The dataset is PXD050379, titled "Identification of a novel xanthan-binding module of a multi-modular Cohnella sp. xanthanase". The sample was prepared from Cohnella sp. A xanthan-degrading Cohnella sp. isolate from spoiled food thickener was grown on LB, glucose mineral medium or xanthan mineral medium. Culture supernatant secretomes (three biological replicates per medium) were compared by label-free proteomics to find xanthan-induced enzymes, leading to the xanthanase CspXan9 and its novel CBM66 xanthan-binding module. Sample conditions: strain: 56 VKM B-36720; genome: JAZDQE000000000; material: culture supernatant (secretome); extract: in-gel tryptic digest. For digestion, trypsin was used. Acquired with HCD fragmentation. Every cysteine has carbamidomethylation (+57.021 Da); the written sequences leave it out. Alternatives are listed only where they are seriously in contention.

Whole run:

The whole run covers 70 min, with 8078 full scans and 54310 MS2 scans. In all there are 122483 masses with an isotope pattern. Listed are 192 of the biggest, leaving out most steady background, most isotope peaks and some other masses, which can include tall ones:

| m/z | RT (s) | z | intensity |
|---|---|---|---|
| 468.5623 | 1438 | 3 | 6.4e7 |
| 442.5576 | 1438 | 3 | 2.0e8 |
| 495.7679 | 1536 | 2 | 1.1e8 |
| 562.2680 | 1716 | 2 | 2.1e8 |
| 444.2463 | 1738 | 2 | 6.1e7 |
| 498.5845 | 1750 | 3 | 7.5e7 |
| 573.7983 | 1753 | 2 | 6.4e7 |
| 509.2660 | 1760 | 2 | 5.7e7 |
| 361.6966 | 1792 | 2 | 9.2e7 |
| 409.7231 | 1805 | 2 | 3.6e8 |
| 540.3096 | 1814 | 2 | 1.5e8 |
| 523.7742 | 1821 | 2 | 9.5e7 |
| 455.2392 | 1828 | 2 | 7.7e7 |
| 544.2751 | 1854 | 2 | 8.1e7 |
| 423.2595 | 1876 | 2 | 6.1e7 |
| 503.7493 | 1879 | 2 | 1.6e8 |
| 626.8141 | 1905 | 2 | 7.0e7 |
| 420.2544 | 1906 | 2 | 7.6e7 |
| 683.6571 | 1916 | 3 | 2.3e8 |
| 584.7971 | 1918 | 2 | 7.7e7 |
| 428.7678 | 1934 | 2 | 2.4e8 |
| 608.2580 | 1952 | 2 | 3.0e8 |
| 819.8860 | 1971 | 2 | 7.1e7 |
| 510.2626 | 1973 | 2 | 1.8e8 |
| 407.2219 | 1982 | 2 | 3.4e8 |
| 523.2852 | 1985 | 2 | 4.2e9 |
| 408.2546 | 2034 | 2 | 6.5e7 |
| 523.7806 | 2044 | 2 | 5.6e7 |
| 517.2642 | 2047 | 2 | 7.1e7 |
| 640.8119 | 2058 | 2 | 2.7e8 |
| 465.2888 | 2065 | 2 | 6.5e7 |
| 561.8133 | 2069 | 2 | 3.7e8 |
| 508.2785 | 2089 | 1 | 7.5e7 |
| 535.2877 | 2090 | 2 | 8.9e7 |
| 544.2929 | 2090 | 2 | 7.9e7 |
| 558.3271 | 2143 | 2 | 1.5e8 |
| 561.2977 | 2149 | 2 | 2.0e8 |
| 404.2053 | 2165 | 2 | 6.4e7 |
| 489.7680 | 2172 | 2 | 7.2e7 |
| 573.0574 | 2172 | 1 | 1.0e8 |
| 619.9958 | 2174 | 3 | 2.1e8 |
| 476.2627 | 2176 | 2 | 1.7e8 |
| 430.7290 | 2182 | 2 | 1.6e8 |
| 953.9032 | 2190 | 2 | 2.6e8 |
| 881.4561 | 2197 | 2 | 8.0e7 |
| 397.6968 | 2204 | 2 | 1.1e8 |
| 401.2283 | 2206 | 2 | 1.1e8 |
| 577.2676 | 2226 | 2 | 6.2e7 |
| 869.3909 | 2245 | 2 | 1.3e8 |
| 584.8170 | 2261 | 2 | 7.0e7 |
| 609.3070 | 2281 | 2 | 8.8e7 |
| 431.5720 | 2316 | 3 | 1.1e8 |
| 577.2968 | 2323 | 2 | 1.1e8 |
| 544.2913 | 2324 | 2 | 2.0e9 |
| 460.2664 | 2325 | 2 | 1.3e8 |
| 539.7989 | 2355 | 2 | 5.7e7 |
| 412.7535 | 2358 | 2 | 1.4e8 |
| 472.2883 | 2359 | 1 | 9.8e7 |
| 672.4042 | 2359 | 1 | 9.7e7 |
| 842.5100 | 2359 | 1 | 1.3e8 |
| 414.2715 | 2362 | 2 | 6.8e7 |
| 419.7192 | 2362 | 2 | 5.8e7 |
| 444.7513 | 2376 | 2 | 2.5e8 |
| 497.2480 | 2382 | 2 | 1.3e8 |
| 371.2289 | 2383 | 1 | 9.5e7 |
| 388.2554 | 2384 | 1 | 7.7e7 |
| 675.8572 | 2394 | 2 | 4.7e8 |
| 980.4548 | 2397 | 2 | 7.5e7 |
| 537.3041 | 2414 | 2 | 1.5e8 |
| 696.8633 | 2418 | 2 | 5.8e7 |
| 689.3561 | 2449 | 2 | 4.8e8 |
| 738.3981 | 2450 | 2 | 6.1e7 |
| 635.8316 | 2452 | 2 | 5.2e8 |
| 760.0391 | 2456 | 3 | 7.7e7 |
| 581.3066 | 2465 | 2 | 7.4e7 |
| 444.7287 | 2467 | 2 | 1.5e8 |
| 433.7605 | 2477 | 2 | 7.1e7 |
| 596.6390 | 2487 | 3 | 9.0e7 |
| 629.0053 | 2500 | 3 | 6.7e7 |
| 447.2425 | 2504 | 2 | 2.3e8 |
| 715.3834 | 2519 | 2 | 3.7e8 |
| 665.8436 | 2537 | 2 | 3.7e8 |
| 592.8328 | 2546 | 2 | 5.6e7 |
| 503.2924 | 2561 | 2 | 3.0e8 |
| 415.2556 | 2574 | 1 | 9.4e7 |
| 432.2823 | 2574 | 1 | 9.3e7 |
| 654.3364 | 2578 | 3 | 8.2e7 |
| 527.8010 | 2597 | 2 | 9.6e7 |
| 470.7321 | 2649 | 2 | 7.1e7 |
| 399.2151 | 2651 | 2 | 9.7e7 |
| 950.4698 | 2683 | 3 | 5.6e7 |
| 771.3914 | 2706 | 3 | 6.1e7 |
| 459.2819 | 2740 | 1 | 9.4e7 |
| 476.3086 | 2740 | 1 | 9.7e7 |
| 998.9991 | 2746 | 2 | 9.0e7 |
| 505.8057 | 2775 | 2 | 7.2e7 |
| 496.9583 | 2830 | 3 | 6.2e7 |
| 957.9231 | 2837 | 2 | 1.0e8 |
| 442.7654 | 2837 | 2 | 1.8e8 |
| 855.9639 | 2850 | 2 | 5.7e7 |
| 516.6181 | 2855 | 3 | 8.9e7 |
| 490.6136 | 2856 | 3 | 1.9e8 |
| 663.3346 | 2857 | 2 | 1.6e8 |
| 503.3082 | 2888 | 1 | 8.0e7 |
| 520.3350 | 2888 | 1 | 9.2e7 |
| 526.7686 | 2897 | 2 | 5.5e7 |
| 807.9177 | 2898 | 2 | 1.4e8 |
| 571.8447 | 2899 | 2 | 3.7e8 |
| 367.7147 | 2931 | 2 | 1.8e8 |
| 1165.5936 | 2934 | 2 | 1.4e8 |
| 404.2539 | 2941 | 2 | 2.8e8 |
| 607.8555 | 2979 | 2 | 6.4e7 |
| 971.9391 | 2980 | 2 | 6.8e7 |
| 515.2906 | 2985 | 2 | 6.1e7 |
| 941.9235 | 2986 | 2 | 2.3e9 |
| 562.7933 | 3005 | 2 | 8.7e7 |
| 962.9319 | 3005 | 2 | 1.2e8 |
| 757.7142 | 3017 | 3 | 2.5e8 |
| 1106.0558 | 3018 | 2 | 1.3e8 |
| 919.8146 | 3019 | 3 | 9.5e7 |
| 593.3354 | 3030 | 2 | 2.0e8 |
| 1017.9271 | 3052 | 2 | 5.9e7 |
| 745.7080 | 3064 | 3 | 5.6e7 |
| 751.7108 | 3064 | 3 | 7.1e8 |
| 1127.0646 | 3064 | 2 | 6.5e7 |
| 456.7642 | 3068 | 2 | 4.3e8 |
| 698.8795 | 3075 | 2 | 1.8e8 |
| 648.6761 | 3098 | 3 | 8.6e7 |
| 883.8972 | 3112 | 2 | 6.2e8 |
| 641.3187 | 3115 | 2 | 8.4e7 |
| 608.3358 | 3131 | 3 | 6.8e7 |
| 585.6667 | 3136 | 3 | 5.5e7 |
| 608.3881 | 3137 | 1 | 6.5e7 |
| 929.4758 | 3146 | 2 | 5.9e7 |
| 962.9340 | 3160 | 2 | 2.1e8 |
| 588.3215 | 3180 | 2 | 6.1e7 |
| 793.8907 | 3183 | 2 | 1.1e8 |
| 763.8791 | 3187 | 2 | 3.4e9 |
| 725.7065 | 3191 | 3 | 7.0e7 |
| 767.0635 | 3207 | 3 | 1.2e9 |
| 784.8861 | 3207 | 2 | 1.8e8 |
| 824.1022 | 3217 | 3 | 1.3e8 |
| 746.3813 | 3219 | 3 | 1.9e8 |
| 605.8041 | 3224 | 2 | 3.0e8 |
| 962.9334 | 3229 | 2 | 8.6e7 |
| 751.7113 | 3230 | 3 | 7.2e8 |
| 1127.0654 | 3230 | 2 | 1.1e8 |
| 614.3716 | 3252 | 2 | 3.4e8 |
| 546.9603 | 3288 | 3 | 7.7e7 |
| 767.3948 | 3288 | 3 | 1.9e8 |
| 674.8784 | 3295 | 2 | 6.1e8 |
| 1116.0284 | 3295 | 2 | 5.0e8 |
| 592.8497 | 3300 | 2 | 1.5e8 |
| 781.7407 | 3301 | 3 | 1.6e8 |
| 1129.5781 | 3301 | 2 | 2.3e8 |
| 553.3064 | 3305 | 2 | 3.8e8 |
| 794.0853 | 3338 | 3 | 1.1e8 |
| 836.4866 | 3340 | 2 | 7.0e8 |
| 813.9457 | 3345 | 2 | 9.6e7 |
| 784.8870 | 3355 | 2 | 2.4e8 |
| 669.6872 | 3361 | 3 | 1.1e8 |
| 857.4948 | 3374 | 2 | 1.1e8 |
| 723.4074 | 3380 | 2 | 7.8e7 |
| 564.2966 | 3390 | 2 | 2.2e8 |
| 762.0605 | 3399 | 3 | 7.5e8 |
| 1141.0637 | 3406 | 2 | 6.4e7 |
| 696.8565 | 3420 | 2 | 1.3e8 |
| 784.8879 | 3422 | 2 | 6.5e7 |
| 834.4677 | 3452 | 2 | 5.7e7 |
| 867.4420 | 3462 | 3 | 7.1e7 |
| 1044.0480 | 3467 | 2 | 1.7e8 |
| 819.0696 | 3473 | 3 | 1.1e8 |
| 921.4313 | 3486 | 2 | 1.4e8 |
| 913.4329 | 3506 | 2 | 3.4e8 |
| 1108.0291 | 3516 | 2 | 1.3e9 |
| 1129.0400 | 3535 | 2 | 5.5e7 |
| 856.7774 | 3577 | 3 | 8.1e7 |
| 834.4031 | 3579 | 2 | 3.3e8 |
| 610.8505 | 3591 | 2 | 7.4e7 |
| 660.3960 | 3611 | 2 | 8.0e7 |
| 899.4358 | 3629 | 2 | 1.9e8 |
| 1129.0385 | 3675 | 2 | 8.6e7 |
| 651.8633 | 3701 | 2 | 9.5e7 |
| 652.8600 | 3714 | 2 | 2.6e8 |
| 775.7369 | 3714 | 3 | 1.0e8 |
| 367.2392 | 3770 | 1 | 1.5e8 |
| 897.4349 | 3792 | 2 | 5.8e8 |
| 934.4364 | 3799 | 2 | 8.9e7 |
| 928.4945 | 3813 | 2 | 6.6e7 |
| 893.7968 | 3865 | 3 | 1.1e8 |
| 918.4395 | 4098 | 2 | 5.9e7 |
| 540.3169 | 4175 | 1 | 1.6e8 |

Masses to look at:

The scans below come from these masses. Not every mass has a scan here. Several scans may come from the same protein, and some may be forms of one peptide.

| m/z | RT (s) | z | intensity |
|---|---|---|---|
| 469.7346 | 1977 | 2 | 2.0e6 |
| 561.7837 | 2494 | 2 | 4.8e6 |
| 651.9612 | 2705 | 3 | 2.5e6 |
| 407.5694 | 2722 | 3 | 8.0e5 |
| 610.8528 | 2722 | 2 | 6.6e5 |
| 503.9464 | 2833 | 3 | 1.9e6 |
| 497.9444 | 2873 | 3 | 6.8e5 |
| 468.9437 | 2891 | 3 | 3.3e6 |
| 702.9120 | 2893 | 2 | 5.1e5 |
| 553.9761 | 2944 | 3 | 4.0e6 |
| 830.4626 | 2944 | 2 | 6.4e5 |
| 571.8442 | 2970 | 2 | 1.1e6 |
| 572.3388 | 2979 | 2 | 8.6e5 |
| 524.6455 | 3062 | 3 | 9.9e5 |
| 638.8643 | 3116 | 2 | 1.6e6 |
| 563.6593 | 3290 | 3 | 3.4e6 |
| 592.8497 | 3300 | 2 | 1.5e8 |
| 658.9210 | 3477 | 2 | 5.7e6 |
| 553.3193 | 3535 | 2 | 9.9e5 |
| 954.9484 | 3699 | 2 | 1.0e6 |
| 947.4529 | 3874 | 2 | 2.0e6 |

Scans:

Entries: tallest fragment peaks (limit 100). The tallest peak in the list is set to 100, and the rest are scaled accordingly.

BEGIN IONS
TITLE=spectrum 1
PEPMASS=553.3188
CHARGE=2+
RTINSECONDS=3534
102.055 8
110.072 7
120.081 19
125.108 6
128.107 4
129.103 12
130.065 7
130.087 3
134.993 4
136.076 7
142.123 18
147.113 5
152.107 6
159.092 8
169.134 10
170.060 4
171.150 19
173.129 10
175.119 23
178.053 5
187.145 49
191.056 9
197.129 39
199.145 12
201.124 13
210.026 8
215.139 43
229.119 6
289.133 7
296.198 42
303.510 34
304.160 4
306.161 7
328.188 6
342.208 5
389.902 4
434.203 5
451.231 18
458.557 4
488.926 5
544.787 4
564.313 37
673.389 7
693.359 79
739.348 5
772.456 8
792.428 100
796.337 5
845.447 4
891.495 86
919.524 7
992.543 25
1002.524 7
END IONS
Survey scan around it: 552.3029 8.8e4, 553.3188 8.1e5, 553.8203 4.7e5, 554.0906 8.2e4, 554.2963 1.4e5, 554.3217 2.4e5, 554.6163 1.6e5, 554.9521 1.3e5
Proposed sequence: LTVVELFER
Match confidence: 0.99
What each peak is: 175.12 -> y1, 304.16 -> y2, 451.23 -> y3, 564.31 -> y4, 693.36 -> y5, 792.43 -> y6, 891.50 -> y7, 992.54 -> y8, 215.14 -> b2, 434.20 -> y3-NH3, 197.13 -> b2-H2O, 296.20 -> b3-H2O, 187.15 -> a2, 171.15 -> internal-VV-CO, 173.13 -> internal-TV-CO, 199.15 -> internal-VV, 201.12 -> internal-TV, 229.12 -> internal-VE, 328.19 -> internal-VVE, 102.06 -> imm. E, 120.08 -> imm. F

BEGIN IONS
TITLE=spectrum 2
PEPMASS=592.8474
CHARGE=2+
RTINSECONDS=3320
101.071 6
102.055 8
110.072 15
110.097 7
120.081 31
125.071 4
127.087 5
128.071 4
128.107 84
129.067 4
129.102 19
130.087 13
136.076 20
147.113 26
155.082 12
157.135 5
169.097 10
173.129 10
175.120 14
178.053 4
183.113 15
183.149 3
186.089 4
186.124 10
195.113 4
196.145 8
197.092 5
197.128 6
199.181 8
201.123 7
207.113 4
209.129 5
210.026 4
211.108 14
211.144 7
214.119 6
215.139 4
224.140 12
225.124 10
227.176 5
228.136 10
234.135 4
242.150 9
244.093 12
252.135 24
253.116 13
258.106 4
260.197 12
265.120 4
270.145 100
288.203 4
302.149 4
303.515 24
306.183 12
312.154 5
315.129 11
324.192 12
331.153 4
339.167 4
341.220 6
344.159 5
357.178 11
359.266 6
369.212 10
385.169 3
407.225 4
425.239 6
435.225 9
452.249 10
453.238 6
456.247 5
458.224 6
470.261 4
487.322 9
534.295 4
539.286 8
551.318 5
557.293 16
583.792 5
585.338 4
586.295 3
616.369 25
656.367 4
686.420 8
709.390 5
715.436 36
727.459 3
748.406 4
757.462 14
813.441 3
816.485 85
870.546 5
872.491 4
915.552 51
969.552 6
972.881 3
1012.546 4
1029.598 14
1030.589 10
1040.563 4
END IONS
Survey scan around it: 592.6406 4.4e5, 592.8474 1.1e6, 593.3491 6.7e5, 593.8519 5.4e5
Proposed sequence: (ac)-LNVTVEQVIK
Match confidence: 0.75
What each peak is: 147.11 -> y1, 260.20 -> y2, 359.27 -> y3, 487.32 -> y4, 616.37 -> y5, 715.44 -> y6, 816.49 -> y7, 915.55 -> y8, 1029.60 -> y9, 270.15 -> b2, 369.21 -> b3, 470.26 -> b4, 129.10 -> y1-H2O, 130.09 -> y1-NH3, 252.14 -> b2-H2O, 253.12 -> b2-NH3, 452.25 -> b4-H2O, 453.24 -> b4-NH3, 551.32 -> b5-H2O, 128.11 -> a1, 242.15 -> a2, 341.22 -> a3, 173.13 -> internal-VT-CO, 183.11 -> internal-VT-H2O, 186.12 -> internal-NV-CO, 201.12 -> internal-VT, 214.12 -> internal-NV, 228.14 -> internal-QV, 339.17 -> internal-VEQ-H2O, 357.18 -> internal-VEQ, 456.25 -> internal-VEQV, 458.22 -> internal-TVEQ, 101.07 -> imm. Q, 102.06 -> imm. E

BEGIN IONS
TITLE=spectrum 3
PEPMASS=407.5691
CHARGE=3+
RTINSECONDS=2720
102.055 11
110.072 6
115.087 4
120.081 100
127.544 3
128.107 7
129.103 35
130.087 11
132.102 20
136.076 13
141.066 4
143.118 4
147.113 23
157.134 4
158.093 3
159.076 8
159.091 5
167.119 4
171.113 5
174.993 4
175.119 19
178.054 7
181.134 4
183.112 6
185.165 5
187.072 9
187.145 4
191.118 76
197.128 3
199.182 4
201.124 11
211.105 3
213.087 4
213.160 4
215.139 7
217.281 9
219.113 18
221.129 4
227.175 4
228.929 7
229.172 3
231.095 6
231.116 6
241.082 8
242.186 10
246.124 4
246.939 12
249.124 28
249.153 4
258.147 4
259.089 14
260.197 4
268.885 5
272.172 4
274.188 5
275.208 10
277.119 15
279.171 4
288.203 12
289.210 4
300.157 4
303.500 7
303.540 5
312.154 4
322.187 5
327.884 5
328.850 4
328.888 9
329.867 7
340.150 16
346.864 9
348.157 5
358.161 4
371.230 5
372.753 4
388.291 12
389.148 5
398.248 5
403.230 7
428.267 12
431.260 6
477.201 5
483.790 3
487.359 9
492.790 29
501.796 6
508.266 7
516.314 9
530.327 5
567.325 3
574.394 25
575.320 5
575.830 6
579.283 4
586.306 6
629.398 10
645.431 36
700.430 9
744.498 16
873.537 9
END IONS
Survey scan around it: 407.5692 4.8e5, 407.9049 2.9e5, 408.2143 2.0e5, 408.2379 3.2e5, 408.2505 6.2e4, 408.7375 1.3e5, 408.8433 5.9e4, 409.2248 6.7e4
Proposed sequence: AFEEVASVLKK
Match confidence: 0.99
What each peak is: 147.11 -> y1, 275.21 -> y2, 388.29 -> y3, 487.36 -> y4, 574.39 -> y5, 645.43 -> y6, 744.50 -> y7, 372.75 -> y7²⁺, 873.54 -> y8, 501.80 -> y9²⁺, 219.11 -> b2, 348.16 -> b3, 477.20 -> b4, 129.10 -> y1-H2O, 130.09 -> y1-NH3, 428.27 -> y8-H2O²⁺, 492.79 -> y9-H2O²⁺, 191.12 -> a2, 141.07 -> internal-AS-H2O, 143.12 -> internal-VA-CO, 159.08 -> internal-AS, 171.11 -> internal-VA, 185.17 -> internal-VL-CO, 213.16 -> internal-VL, 242.19 -> internal-LK, 249.12 -> internal-FE-CO, 258.15 -> internal-VAS, 277.12 -> internal-FE, 300.16 -> internal-EVA, 340.15 -> internal-EEV-H2O, 358.16 -> internal-EEV, 371.23 -> internal-ASVL, 102.06 -> imm. E, 120.08 -> imm. F

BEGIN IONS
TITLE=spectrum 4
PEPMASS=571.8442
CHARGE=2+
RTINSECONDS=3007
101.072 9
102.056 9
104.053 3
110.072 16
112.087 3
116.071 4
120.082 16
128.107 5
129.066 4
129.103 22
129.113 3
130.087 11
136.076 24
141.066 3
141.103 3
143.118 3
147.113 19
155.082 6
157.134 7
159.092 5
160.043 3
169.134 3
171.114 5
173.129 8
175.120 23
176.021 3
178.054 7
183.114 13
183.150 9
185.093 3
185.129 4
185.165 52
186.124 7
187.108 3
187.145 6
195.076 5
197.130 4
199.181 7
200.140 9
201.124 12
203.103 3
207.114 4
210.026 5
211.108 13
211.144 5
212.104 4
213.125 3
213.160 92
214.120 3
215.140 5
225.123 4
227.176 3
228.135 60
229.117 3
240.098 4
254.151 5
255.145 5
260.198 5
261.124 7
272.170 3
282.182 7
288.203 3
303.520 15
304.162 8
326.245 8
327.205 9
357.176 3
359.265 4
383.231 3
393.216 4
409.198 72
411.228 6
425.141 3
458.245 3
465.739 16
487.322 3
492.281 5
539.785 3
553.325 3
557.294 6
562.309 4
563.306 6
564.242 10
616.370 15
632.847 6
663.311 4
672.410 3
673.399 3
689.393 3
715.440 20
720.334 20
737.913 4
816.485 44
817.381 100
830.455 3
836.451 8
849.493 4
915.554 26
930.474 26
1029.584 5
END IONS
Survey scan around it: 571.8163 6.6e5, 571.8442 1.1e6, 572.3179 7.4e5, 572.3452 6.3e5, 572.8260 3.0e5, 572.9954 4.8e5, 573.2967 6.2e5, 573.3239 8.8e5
Proposed sequence: LNVTVEQVIK
Match confidence: 0.99
What each peak is: 147.11 -> y1, 260.20 -> y2, 359.27 -> y3, 487.32 -> y4, 616.37 -> y5, 715.44 -> y6, 816.49 -> y7, 915.55 -> y8, 1029.58 -> y9, 228.14 -> b2, 327.21 -> b3, 129.10 -> y1-H2O, 130.09 -> y1-NH3, 211.11 -> b2-NH3, 411.23 -> b4-NH3, 200.14 -> a2, 357.18 -> internal-VEQ, 101.07 -> imm. Q, 102.06 -> imm. E

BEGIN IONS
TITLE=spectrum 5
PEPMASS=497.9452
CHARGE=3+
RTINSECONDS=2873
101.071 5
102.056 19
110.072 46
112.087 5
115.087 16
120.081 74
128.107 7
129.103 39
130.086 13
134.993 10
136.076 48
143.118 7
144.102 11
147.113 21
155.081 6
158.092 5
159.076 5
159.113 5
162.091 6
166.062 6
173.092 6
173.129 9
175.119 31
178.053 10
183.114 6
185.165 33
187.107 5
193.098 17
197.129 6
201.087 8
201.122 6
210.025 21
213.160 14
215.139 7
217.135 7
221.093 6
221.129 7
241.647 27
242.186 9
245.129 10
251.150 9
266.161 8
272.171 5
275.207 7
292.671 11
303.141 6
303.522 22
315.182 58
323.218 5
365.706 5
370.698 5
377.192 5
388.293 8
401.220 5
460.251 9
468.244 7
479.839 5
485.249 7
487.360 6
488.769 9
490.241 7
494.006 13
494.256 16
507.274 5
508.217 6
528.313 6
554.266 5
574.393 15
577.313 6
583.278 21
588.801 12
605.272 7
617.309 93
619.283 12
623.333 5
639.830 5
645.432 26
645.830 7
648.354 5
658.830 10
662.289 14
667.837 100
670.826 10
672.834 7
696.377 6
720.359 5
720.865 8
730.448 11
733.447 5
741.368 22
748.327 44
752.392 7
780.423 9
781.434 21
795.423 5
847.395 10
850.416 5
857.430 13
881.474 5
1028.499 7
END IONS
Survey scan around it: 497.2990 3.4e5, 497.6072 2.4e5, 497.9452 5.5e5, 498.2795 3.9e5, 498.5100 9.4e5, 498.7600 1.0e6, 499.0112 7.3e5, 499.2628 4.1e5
Compared with scan 3, this peptide measures about 271.13 Da heavier. Recurring here: that scan's y1, y2, y3, y4, y5 and y6. Shifted by that mass: that scan's b2 to 490.24 (b4 here), b3 to 619.28 (b5 here), b4 to 748.33 (b6 here).
Proposed sequence: DRAFEEVASVLKK
Match confidence: 0.99
What each peak is: 147.11 -> y1, 275.21 -> y2, 388.29 -> y3, 487.36 -> y4, 574.39 -> y5, 645.43 -> y6, 323.22 -> y6²⁺, 490.24 -> b4, 619.28 -> b5, 748.33 -> b6, 847.40 -> b7, 129.10 -> y1-H2O, 130.09 -> y1-NH3, 315.18 -> a3, 102.06 -> imm. E, 112.09 -> imm. R-NH3, 120.08 -> imm. F

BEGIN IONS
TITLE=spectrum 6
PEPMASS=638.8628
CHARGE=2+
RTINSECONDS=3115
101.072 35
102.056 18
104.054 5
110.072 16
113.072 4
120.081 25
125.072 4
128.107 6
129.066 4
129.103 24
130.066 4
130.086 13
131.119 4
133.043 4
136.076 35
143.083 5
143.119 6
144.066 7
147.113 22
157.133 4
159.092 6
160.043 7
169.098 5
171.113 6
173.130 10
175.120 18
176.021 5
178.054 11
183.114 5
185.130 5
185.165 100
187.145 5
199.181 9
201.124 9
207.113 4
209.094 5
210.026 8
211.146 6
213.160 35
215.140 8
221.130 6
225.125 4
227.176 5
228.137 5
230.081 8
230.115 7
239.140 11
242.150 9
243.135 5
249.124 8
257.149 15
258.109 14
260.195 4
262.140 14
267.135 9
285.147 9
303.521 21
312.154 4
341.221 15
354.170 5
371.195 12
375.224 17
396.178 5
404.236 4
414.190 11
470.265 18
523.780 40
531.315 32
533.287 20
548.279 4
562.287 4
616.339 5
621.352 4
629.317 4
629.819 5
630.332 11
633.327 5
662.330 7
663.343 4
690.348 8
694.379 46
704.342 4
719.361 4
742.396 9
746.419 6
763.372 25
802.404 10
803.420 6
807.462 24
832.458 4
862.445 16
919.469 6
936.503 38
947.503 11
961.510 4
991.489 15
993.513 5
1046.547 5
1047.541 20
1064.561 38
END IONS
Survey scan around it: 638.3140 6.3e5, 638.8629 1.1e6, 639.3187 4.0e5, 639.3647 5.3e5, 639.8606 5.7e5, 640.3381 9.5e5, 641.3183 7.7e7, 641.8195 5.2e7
Proposed sequence: VIQEIYGVLDK
Match confidence: 0.99
What each peak is: 147.11 -> y1, 262.14 -> y2, 375.22 -> y3, 531.32 -> y5, 694.38 -> y6, 807.46 -> y7, 404.24 -> y7²⁺, 936.50 -> y8, 1064.56 -> y9, 213.16 -> b2, 341.22 -> b3, 470.27 -> b4, 129.10 -> y1-H2O, 130.09 -> y1-NH3, 919.47 -> y8-NH3, 1046.55 -> y9-H2O, 1047.54 -> y9-NH3, 523.78 -> y9-H2O²⁺, 185.17 -> a2, 215.14 -> internal-EI-CO, 225.13 -> internal-EI-H2O, 230.12 -> internal-QE-CO, 242.15 -> internal-IQ, 243.14 -> internal-EI, 258.11 -> internal-QE, 371.20 -> internal-IQE, 101.07 -> imm. Q, 102.06 -> imm. E, 136.08 -> imm. Y

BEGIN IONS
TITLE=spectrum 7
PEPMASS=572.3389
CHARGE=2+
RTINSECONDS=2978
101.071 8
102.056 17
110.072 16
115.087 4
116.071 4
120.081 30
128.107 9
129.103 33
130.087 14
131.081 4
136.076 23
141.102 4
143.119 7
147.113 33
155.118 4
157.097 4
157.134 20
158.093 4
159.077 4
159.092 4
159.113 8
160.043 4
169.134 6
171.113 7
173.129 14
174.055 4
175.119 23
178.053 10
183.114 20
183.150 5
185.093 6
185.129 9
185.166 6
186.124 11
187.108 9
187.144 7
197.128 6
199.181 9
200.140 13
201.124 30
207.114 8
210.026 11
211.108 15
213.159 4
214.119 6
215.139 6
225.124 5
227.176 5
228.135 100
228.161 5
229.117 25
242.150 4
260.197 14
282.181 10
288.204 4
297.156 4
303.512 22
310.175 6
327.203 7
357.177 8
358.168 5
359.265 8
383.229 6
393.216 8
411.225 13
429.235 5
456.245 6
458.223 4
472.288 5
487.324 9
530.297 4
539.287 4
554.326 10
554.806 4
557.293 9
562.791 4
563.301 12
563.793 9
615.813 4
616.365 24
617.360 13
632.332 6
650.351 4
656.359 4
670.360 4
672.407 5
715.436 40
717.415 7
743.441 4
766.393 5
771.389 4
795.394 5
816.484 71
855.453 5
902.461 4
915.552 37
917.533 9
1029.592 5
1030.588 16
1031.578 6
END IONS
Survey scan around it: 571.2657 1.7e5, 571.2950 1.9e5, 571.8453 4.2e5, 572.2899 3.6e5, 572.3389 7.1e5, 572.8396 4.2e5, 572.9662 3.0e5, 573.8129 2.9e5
Proposed sequence: LNVTVEQVIK as its M+1 isotope
Match confidence: 0.50
Could also be: LN(deam)VTVEQVIK, probability 0.40
What each peak is under the best match: 147.11 -> y1, 260.20 -> y2, 359.27 -> y3, 487.32 -> y4, 616.37 -> y5, 715.44 -> y6, 816.48 -> y7, 915.55 -> y8, 1029.59 -> y9, 228.14 -> b2, 327.20 -> b3, 656.36 -> b6, 129.10 -> y1-H2O, 130.09 -> y1-NH3, 211.11 -> b2-NH3, 310.18 -> b3-NH3, 411.23 -> b4-NH3, 200.14 -> a2, 357.18 -> internal-VEQ, 429.24 -> internal-VTVE, 456.25 -> internal-VEQV, 458.22 -> internal-TVEQ, 101.07 -> imm. Q, 102.06 -> imm. E, 1030.59 -> y9 iso1

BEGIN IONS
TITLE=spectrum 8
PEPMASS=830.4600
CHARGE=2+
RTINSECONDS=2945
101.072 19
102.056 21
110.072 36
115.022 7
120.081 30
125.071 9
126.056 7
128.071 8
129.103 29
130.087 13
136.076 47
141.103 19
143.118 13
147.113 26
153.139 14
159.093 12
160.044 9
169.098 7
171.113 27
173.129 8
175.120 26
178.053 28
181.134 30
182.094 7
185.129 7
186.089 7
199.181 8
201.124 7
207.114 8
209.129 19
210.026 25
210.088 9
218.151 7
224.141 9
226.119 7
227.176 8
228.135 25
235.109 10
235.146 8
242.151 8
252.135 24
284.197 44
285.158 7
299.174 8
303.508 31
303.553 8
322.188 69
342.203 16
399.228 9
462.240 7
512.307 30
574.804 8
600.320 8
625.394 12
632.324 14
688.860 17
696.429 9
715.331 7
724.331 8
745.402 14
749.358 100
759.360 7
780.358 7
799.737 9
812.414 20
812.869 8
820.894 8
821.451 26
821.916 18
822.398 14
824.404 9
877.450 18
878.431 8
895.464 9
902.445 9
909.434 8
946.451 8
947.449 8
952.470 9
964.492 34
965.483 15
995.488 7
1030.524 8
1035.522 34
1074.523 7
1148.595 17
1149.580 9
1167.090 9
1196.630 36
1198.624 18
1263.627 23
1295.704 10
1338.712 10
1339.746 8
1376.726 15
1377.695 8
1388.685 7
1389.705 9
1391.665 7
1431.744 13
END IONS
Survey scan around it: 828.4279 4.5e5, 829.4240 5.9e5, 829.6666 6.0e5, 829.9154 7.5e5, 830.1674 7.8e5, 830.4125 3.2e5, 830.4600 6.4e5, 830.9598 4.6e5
Proposed sequence: AVIIDLASKPGGTDFR
Match confidence: 0.99
What each peak is: 175.12 -> y1, 322.19 -> y2, 749.36 -> y7, 877.45 -> y8, 964.49 -> y9, 1035.52 -> y10, 1148.60 -> y11, 574.80 -> y11²⁺, 1263.63 -> y12, 632.32 -> y12²⁺, 1376.73 -> y13, 688.86 -> y13²⁺, 745.40 -> y14²⁺, 171.11 -> b2, 284.20 -> b3, 512.31 -> b5, 625.39 -> b6, 696.43 -> b7, 1338.71 -> b14, 947.45 -> y9-NH3, 143.12 -> a2, 821.45 -> p-H2O²⁺, 342.20 -> internal-IID, 120.08 -> imm. F

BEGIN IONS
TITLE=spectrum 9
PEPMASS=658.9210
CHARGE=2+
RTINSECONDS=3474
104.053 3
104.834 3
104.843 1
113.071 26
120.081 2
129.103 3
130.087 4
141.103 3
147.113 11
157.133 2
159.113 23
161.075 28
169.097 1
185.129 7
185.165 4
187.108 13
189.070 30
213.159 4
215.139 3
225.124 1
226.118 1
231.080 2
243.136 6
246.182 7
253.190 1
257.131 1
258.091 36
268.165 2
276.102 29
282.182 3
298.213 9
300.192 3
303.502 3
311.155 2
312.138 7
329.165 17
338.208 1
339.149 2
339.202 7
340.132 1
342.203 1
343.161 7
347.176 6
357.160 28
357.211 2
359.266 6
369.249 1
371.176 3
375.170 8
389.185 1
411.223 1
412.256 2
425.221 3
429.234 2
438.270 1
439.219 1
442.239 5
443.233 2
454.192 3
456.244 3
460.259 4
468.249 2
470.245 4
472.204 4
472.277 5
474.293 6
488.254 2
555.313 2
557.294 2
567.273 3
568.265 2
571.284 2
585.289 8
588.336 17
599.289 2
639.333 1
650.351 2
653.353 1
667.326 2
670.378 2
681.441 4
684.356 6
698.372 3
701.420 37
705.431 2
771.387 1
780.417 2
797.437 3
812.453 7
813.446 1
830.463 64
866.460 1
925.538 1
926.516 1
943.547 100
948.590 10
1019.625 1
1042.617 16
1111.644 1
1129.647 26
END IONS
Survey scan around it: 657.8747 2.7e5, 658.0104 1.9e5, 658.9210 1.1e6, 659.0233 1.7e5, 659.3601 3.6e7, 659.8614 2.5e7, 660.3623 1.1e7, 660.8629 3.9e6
Proposed sequence: no confident match
Several fragments fit a peptide of similar m/z: GMSVLELNDLVK (2+), giving 147.11 -> y1, 189.07 -> b2, 246.18 -> y2, 276.10 -> b3, 359.27 -> y3, 375.17 -> b4, 474.29 -> y4, 488.25 -> b5, 588.34 -> y5, 701.42 -> y6, 830.46 -> y7, 943.55 -> y8, 1042.62 -> y9, 1129.65 -> y10

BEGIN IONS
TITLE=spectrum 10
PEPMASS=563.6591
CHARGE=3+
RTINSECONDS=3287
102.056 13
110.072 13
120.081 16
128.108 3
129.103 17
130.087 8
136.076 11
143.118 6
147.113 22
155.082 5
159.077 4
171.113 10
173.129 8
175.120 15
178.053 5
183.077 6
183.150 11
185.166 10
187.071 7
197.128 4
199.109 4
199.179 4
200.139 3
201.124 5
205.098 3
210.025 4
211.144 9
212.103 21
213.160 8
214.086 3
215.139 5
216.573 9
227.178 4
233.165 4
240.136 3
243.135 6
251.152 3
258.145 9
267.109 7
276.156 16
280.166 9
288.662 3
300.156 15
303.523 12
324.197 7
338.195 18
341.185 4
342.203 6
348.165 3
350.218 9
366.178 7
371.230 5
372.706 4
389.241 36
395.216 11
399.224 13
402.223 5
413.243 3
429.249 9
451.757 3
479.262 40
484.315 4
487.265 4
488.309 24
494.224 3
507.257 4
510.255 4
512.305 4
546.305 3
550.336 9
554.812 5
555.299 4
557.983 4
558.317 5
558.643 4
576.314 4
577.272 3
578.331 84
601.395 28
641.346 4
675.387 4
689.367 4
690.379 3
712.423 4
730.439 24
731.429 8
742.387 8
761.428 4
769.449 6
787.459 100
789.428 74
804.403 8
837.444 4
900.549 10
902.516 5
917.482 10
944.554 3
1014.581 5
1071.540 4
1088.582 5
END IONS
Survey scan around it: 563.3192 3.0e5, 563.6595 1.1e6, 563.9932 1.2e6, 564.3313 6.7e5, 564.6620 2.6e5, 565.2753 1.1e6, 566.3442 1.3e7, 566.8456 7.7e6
Proposed sequence: VLHEVPNIGELVLEK
Match confidence: 0.99
What each peak is: 147.11 -> y1, 276.16 -> y2, 389.24 -> y3, 488.31 -> y4, 601.40 -> y5, 730.44 -> y6, 787.46 -> y7, 900.55 -> y8, 1014.58 -> y9, 213.16 -> b2, 350.22 -> b3, 479.26 -> b4, 240.14 -> b4²⁺, 578.33 -> b5, 675.39 -> b6, 338.20 -> b6²⁺, 789.43 -> b7, 395.22 -> b7²⁺, 902.52 -> b8, 451.76 -> b8²⁺, 1088.58 -> b10, 129.10 -> y1-H2O, 130.09 -> y1-NH3, 258.15 -> y2-H2O, 371.23 -> y3-H2O, 712.42 -> y6-H2O, 769.45 -> y7-H2O, 1071.54 -> b10-NH3, 185.17 -> a2, 550.34 -> a5, 761.43 -> a7, 557.98 -> p-NH3³⁺, 143.12 -> internal-IG-CO, 159.08 -> internal-GE-CO, 171.11 -> internal-IG, 187.07 -> internal-GE, 197.13 -> internal-VP, 212.10 -> internal-PN, 215.14 -> internal-EL-CO, 243.14 -> internal-EL, 251.15 -> internal-LH, 267.11 -> internal-HE, 300.16 -> internal-IGE, 342.20 -> internal-ELV, 348.17 -> internal-HEV-H2O, 366.18 -> internal-HEV, 399.22 -> internal-GELV, 413.24 -> internal-IGEL, 102.06 -> imm. E, 110.07 -> imm. H, 558.32 -> p-NH3³⁺ iso1

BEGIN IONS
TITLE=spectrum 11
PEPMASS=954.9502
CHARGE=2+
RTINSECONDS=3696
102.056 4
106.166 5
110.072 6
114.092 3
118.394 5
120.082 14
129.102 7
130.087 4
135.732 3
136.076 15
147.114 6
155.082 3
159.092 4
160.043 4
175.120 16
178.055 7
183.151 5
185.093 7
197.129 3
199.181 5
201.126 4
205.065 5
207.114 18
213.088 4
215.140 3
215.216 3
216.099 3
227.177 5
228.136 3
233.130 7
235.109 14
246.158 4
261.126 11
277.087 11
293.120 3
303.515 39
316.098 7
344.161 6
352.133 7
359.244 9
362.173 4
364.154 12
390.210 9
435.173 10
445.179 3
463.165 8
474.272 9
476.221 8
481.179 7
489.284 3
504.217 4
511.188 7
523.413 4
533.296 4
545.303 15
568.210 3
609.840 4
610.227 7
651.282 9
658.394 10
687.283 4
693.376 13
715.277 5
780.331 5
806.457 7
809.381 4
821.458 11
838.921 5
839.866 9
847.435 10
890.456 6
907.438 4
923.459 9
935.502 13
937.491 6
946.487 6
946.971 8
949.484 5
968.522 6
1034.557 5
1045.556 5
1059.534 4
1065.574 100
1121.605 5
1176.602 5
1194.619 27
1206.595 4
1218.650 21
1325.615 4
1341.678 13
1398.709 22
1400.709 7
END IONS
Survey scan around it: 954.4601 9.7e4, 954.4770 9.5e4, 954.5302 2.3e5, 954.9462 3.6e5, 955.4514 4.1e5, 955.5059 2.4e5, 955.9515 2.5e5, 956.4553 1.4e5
Proposed sequence: AYEM(ox)GFEPFYIADLAR
Match confidence: 0.99
What each peak is: 175.12 -> y1, 246.16 -> y2, 359.24 -> y3, 474.27 -> y4, 545.30 -> y5, 658.39 -> y6, 821.46 -> y7, 968.52 -> y8, 1065.57 -> y9, 533.30 -> y9²⁺, 1194.62 -> y10, 1341.68 -> y11, 1398.71 -> y12, 235.11 -> b2, 364.15 -> b3, 511.19 -> b4, 568.21 -> b5, 715.28 -> b6, 1176.60 -> y10-H2O, 651.28 -> b6-CH4SO, 207.11 -> a2, 687.28 -> a6, 205.07 -> internal-M(ox)G, 277.09 -> internal-EM(ox), 352.13 -> internal-M(ox)GF, 481.18 -> internal-EM(ox)GF, 102.06 -> imm. E, 120.08 -> imm. F, 136.08 -> imm. Y

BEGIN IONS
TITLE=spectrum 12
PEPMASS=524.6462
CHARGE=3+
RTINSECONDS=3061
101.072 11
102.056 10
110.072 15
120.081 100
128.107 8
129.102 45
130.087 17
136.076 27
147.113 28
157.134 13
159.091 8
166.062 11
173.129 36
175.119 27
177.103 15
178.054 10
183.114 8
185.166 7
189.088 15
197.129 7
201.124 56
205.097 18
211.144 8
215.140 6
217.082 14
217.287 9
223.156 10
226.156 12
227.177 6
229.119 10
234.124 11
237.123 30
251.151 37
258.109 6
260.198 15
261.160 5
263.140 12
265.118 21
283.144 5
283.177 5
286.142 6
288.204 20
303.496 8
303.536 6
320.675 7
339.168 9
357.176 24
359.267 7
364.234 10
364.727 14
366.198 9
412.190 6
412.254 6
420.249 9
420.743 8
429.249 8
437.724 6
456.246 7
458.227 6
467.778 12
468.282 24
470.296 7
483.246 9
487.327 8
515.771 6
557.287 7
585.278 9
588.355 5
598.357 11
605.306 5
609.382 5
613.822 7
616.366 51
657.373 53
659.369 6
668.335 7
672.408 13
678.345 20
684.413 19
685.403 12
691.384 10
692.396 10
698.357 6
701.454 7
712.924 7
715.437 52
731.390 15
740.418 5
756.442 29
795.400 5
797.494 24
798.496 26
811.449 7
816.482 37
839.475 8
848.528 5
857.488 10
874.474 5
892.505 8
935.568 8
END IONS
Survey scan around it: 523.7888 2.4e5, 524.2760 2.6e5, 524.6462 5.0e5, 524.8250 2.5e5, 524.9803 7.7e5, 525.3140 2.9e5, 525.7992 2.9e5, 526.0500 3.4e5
Against scan 4, the neutral mass is about 429.24 Da heavier. The peaks in common include that scan's y1, y2, y3, y4, y5, y6 and y7. Shifted by that mass: scan 4's b2 to 657.37 (b6 here), b3 to 756.44 (b7 here).
Proposed sequence: FGPKLNVTVEQVIK
Match confidence: 0.99
What each peak is: 147.11 -> y1, 260.20 -> y2, 359.27 -> y3, 487.33 -> y4, 616.37 -> y5, 715.44 -> y6, 816.48 -> y7, 684.41 -> y12²⁺, 712.92 -> y13²⁺, 205.10 -> b2, 657.37 -> b6, 756.44 -> b7, 857.49 -> b8, 429.25 -> b8²⁺, 129.10 -> y1-H2O, 130.09 -> y1-NH3, 470.30 -> y4-NH3, 598.36 -> y5-H2O, 320.68 -> b6-NH3²⁺, 839.48 -> b8-H2O, 420.25 -> b8-H2O²⁺, 420.74 -> b8-NH3²⁺, 177.10 -> a2, 283.18 -> internal-GPK, 339.17 -> internal-VEQ-H2O, 357.18 -> internal-VEQ, 456.25 -> internal-VEQV, 458.23 -> internal-TVEQ, 101.07 -> imm. Q, 102.06 -> imm. E, 120.08 -> imm. F

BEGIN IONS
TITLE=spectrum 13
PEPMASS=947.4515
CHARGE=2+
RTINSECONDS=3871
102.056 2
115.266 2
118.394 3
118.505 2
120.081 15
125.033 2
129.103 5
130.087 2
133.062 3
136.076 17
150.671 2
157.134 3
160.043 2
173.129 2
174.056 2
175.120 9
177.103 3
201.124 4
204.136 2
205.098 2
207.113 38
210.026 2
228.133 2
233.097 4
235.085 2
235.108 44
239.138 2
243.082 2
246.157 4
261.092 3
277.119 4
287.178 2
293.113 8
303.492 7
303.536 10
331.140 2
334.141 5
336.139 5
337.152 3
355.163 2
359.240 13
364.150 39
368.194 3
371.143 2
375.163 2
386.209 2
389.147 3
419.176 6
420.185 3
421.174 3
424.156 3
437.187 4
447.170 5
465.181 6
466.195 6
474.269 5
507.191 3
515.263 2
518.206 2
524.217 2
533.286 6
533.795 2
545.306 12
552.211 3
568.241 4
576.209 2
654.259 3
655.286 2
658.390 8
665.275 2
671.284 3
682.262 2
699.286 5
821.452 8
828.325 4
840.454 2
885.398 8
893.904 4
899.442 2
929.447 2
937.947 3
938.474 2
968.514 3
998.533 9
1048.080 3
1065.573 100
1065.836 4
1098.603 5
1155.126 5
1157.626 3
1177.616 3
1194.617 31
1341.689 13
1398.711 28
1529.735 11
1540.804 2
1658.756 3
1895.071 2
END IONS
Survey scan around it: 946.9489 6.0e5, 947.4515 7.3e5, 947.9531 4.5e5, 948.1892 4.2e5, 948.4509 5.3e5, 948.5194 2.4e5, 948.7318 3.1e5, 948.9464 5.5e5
Proposed sequence: AYEMGFEPFYIADLAR as its M+1 isotope
Match confidence: 0.99
What each peak is: 175.12 -> y1, 246.16 -> y2, 359.24 -> y3, 474.27 -> y4, 545.31 -> y5, 658.39 -> y6, 821.45 -> y7, 968.51 -> y8, 1065.57 -> y9, 533.29 -> y9²⁺, 1194.62 -> y10, 1341.69 -> y11, 1398.71 -> y12, 1529.74 -> y13, 235.11 -> b2, 364.15 -> b3, 552.21 -> b5, 699.29 -> b6, 828.33 -> b7, 207.11 -> a2, 524.22 -> a5, 671.28 -> a6, 937.95 -> p-H2O²⁺, 177.10 -> internal-GF-CO, 205.10 -> internal-GF, 233.10 -> internal-EM-CO, 243.08 -> internal-EM-H2O, 261.09 -> internal-EM, 277.12 -> internal-FE, 293.11 -> internal-YE, 334.14 -> internal-GFE, 336.14 -> internal-MGF, 424.16 -> internal-YEM, 465.18 -> internal-EMGF, 102.06 -> imm. E, 120.08 -> imm. F, 136.08 -> imm. Y

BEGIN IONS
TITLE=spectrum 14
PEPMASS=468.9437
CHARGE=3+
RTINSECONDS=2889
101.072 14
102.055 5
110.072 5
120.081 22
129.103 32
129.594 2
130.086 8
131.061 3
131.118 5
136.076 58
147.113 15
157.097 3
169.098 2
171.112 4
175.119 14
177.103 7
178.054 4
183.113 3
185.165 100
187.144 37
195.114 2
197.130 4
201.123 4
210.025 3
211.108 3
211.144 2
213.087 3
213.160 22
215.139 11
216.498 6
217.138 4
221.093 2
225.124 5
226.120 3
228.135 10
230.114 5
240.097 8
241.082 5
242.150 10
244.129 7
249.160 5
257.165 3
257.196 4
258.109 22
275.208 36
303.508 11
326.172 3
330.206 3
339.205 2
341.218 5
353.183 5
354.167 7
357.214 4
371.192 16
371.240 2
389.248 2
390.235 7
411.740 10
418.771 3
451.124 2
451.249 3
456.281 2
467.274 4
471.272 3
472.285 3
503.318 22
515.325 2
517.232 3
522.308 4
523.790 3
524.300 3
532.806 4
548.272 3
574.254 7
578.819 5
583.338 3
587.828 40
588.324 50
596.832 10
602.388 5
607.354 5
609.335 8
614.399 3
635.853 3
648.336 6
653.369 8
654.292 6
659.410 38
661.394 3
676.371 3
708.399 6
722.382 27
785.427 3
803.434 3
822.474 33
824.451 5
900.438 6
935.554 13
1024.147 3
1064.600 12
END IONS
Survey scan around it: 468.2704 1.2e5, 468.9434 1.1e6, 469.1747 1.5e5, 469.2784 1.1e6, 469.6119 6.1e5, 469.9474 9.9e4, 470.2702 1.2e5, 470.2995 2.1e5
Relative to scan 6, this peptide measures about 128.10 Da heavier. The peaks in common include scan 6's b2, b3 and y1. Moved by the same mass: scan 6's y2 to 390.24 (y3 here), y3 to 503.32 (y4 here), y5 to 659.41 (y6 here), y6 to 822.47 (y7 here), y7 to 935.55 (y8 here).
Proposed sequence: VIQEIYGVLDKK
Match confidence: 0.99
What each peak is: 147.11 -> y1, 275.21 -> y2, 390.24 -> y3, 503.32 -> y4, 602.39 -> y5, 659.41 -> y6, 330.21 -> y6²⁺, 822.47 -> y7, 411.74 -> y7²⁺, 935.55 -> y8, 1064.60 -> y9, 532.81 -> y9²⁺, 596.83 -> y10²⁺, 653.37 -> y11²⁺, 213.16 -> b2, 341.22 -> b3, 803.43 -> b7, 129.10 -> y1-H2O, 130.09 -> y1-NH3, 257.20 -> y2-H2O, 129.59 -> y2-NH3²⁺, 587.83 -> y10-H2O²⁺, 588.32 -> y10-NH3²⁺, 785.43 -> b7-H2O, 185.17 -> a2, 157.10 -> internal-GV, 221.09 -> internal-YG, 230.11 -> internal-QE-CO, 240.10 -> internal-QE-H2O, 242.15 -> internal-IQ, 244.13 -> internal-DK, 258.11 -> internal-QE, 353.18 -> internal-IQE-H2O, 357.21 -> internal-LDK, 371.19 -> internal-IQE, 456.28 -> internal-VLDK, 101.07 -> imm. Q, 102.06 -> imm. E, 136.08 -> imm. Y
Another precursor seems to contribute: TIDAFLTR (2+), giving 175.12 -> y1, 215.14 -> b2, 389.25 -> y3, 548.27 -> b5, 607.35 -> y5, 722.38 -> y6

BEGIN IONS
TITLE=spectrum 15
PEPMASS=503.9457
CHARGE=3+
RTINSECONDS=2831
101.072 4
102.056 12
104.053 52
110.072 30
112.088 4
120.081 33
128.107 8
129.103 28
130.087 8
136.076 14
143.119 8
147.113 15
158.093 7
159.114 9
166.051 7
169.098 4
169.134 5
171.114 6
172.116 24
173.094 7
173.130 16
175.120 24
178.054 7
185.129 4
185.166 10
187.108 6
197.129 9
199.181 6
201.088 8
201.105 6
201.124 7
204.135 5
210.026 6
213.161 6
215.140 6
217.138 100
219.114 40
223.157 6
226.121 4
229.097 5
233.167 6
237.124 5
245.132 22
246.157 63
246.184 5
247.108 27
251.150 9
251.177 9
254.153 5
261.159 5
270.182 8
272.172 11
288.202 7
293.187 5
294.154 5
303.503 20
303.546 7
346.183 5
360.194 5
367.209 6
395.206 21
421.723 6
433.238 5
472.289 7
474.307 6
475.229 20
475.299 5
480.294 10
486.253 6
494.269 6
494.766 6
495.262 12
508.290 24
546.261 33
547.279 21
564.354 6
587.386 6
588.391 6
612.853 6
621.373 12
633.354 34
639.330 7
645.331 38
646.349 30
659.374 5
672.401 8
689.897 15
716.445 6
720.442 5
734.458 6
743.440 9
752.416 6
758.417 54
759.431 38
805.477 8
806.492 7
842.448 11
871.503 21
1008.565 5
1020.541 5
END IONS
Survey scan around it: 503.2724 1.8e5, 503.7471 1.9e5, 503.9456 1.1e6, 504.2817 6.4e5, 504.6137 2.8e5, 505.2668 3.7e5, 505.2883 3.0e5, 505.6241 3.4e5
Proposed sequence: MLTGVHIIVAGGDAR
Match confidence: 0.99
What each peak is: 175.12 -> y1, 246.16 -> y2, 475.23 -> y5, 546.26 -> y6, 645.33 -> y7, 758.42 -> y8, 871.50 -> y9, 1008.57 -> y10, 633.35 -> y13²⁺, 689.90 -> y14²⁺, 245.13 -> b2, 346.18 -> b3, 639.33 -> b6, 752.42 -> b7, 158.09 -> y1-NH3, 217.14 -> a2, 395.21 -> internal-TGVH, 104.05 -> imm. M, 110.07 -> imm. H, 112.09 -> imm. R-NH3

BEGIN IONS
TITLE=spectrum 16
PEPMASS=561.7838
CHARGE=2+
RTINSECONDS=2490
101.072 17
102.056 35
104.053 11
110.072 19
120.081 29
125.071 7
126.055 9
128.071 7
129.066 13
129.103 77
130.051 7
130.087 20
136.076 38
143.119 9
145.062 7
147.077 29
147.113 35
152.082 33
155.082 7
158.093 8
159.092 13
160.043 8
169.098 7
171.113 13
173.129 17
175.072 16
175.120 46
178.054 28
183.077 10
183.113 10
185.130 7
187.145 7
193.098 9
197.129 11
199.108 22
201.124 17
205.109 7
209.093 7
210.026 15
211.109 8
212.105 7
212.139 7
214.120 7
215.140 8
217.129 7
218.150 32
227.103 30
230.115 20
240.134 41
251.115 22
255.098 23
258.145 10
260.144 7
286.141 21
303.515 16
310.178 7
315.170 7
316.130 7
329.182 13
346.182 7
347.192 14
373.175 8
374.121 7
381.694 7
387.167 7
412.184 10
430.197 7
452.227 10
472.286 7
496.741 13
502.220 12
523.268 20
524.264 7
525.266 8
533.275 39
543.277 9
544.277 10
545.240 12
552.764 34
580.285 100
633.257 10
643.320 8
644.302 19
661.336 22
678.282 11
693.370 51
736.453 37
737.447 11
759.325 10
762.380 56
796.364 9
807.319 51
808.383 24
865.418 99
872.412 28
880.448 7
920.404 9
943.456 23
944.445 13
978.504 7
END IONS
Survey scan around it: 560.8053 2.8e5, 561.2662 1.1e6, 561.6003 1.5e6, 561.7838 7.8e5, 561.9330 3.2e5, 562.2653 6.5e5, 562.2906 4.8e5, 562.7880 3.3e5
Proposed sequence: GSLGDLGANYR
Match confidence: 0.99
What each peak is: 175.12 -> y1, 452.23 -> y3, 523.27 -> y4, 580.29 -> y5, 693.37 -> y6, 347.19 -> y6²⁺, 808.38 -> y7, 865.42 -> y8, 978.50 -> y9, 533.28 -> y10²⁺, 145.06 -> b2, 258.15 -> b3, 315.17 -> b4, 430.20 -> b5, 543.28 -> b6, 158.09 -> y1-NH3, 524.26 -> y10-H2O²⁺, 240.13 -> b3-H2O, 412.18 -> b5-H2O, 525.27 -> b6-H2O, 286.14 -> internal-LGD, 373.18 -> internal-SLGD, 136.08 -> imm. Y

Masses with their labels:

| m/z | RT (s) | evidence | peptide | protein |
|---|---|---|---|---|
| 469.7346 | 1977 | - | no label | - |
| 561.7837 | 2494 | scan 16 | GSLGDLGANYR | DUF1499 domain-containing protein (A0ABT6TGI4) |
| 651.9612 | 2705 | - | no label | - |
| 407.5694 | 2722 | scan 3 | AFEEVASVLKK | DUF1499 domain-containing protein (A0ABT6TGI4) |
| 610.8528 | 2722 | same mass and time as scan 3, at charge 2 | AFEEVASVLKK | DUF1499 domain-containing protein (A0ABT6TGI4) |
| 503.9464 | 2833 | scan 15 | MLTGVHIIVAGGDAR | dpsA |
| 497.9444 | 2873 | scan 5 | DRAFEEVASVLKK | DUF1499 domain-containing protein (A0ABT6TGI4) |
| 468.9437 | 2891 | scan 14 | VIQEIYGVLDKK | DUF1499 domain-containing protein (A0ABT6TGI4) |
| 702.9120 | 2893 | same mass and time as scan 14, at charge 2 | VIQEIYGVLDKK | DUF1499 domain-containing protein (A0ABT6TGI4) |
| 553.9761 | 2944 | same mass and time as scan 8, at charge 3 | AVIIDLASKPGGTDFR | dpsA |
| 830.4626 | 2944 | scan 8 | AVIIDLASKPGGTDFR | dpsA |
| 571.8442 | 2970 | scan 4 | LNVTVEQVIK | S-layer homology domain-containing protein (A0ABT6TTV6) |
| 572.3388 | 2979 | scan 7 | LNVTVEQVIK as its M+1 isotope (uncertain) | S-layer homology domain-containing protein (A0ABT6TTV6) |
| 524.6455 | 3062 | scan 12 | FGPKLNVTVEQVIK | S-layer homology domain-containing protein (A0ABT6TTV6) |
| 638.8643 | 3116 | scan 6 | VIQEIYGVLDK | DUF1499 domain-containing protein (A0ABT6TGI4) |
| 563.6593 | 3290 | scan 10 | VLHEVPNIGELVLEK | DUF1499 domain-containing protein (A0ABT6TGI4) |
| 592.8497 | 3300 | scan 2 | (ac)-LNVTVEQVIK (uncertain) | S-layer homology domain-containing protein (A0ABT6TTV6), if the peptide is right |
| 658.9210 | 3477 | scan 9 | no label | - |
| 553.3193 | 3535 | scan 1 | LTVVELFER | dpsA |
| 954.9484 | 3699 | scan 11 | AYEM(ox)GFEPFYIADLAR | dpsA |
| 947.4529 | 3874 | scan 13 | AYEMGFEPFYIADLAR as its M+1 isotope | dpsA |

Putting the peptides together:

- Scans 1, 8, 11, 13 and 15: 4 peptides of Dipicolinate synthase subunit DpsA (dpsA, A0ABT6TH50, Cohnella hashimotonis). These scans cover residues 1-15, 117-125, 193-208 and 237-252 of its 298 residues.
- Scans 3, 5, 6, 10, 14 and 16: 6 peptides of DUF1499 domain-containing protein (KB449_08115, A0ABT6TGI4, Cohnella hashimotonis). These scans cover residues 35-47, 53-67 and 99-121 of its 127 residues.
- Scans 4, 7 and 12: 2 peptides of S-layer homology domain-containing protein (KB449_35485, A0ABT6TTV6, Cohnella hashimotonis). These scans cover residues 112-125 of its 918 residues. Scan 2 may belong here too.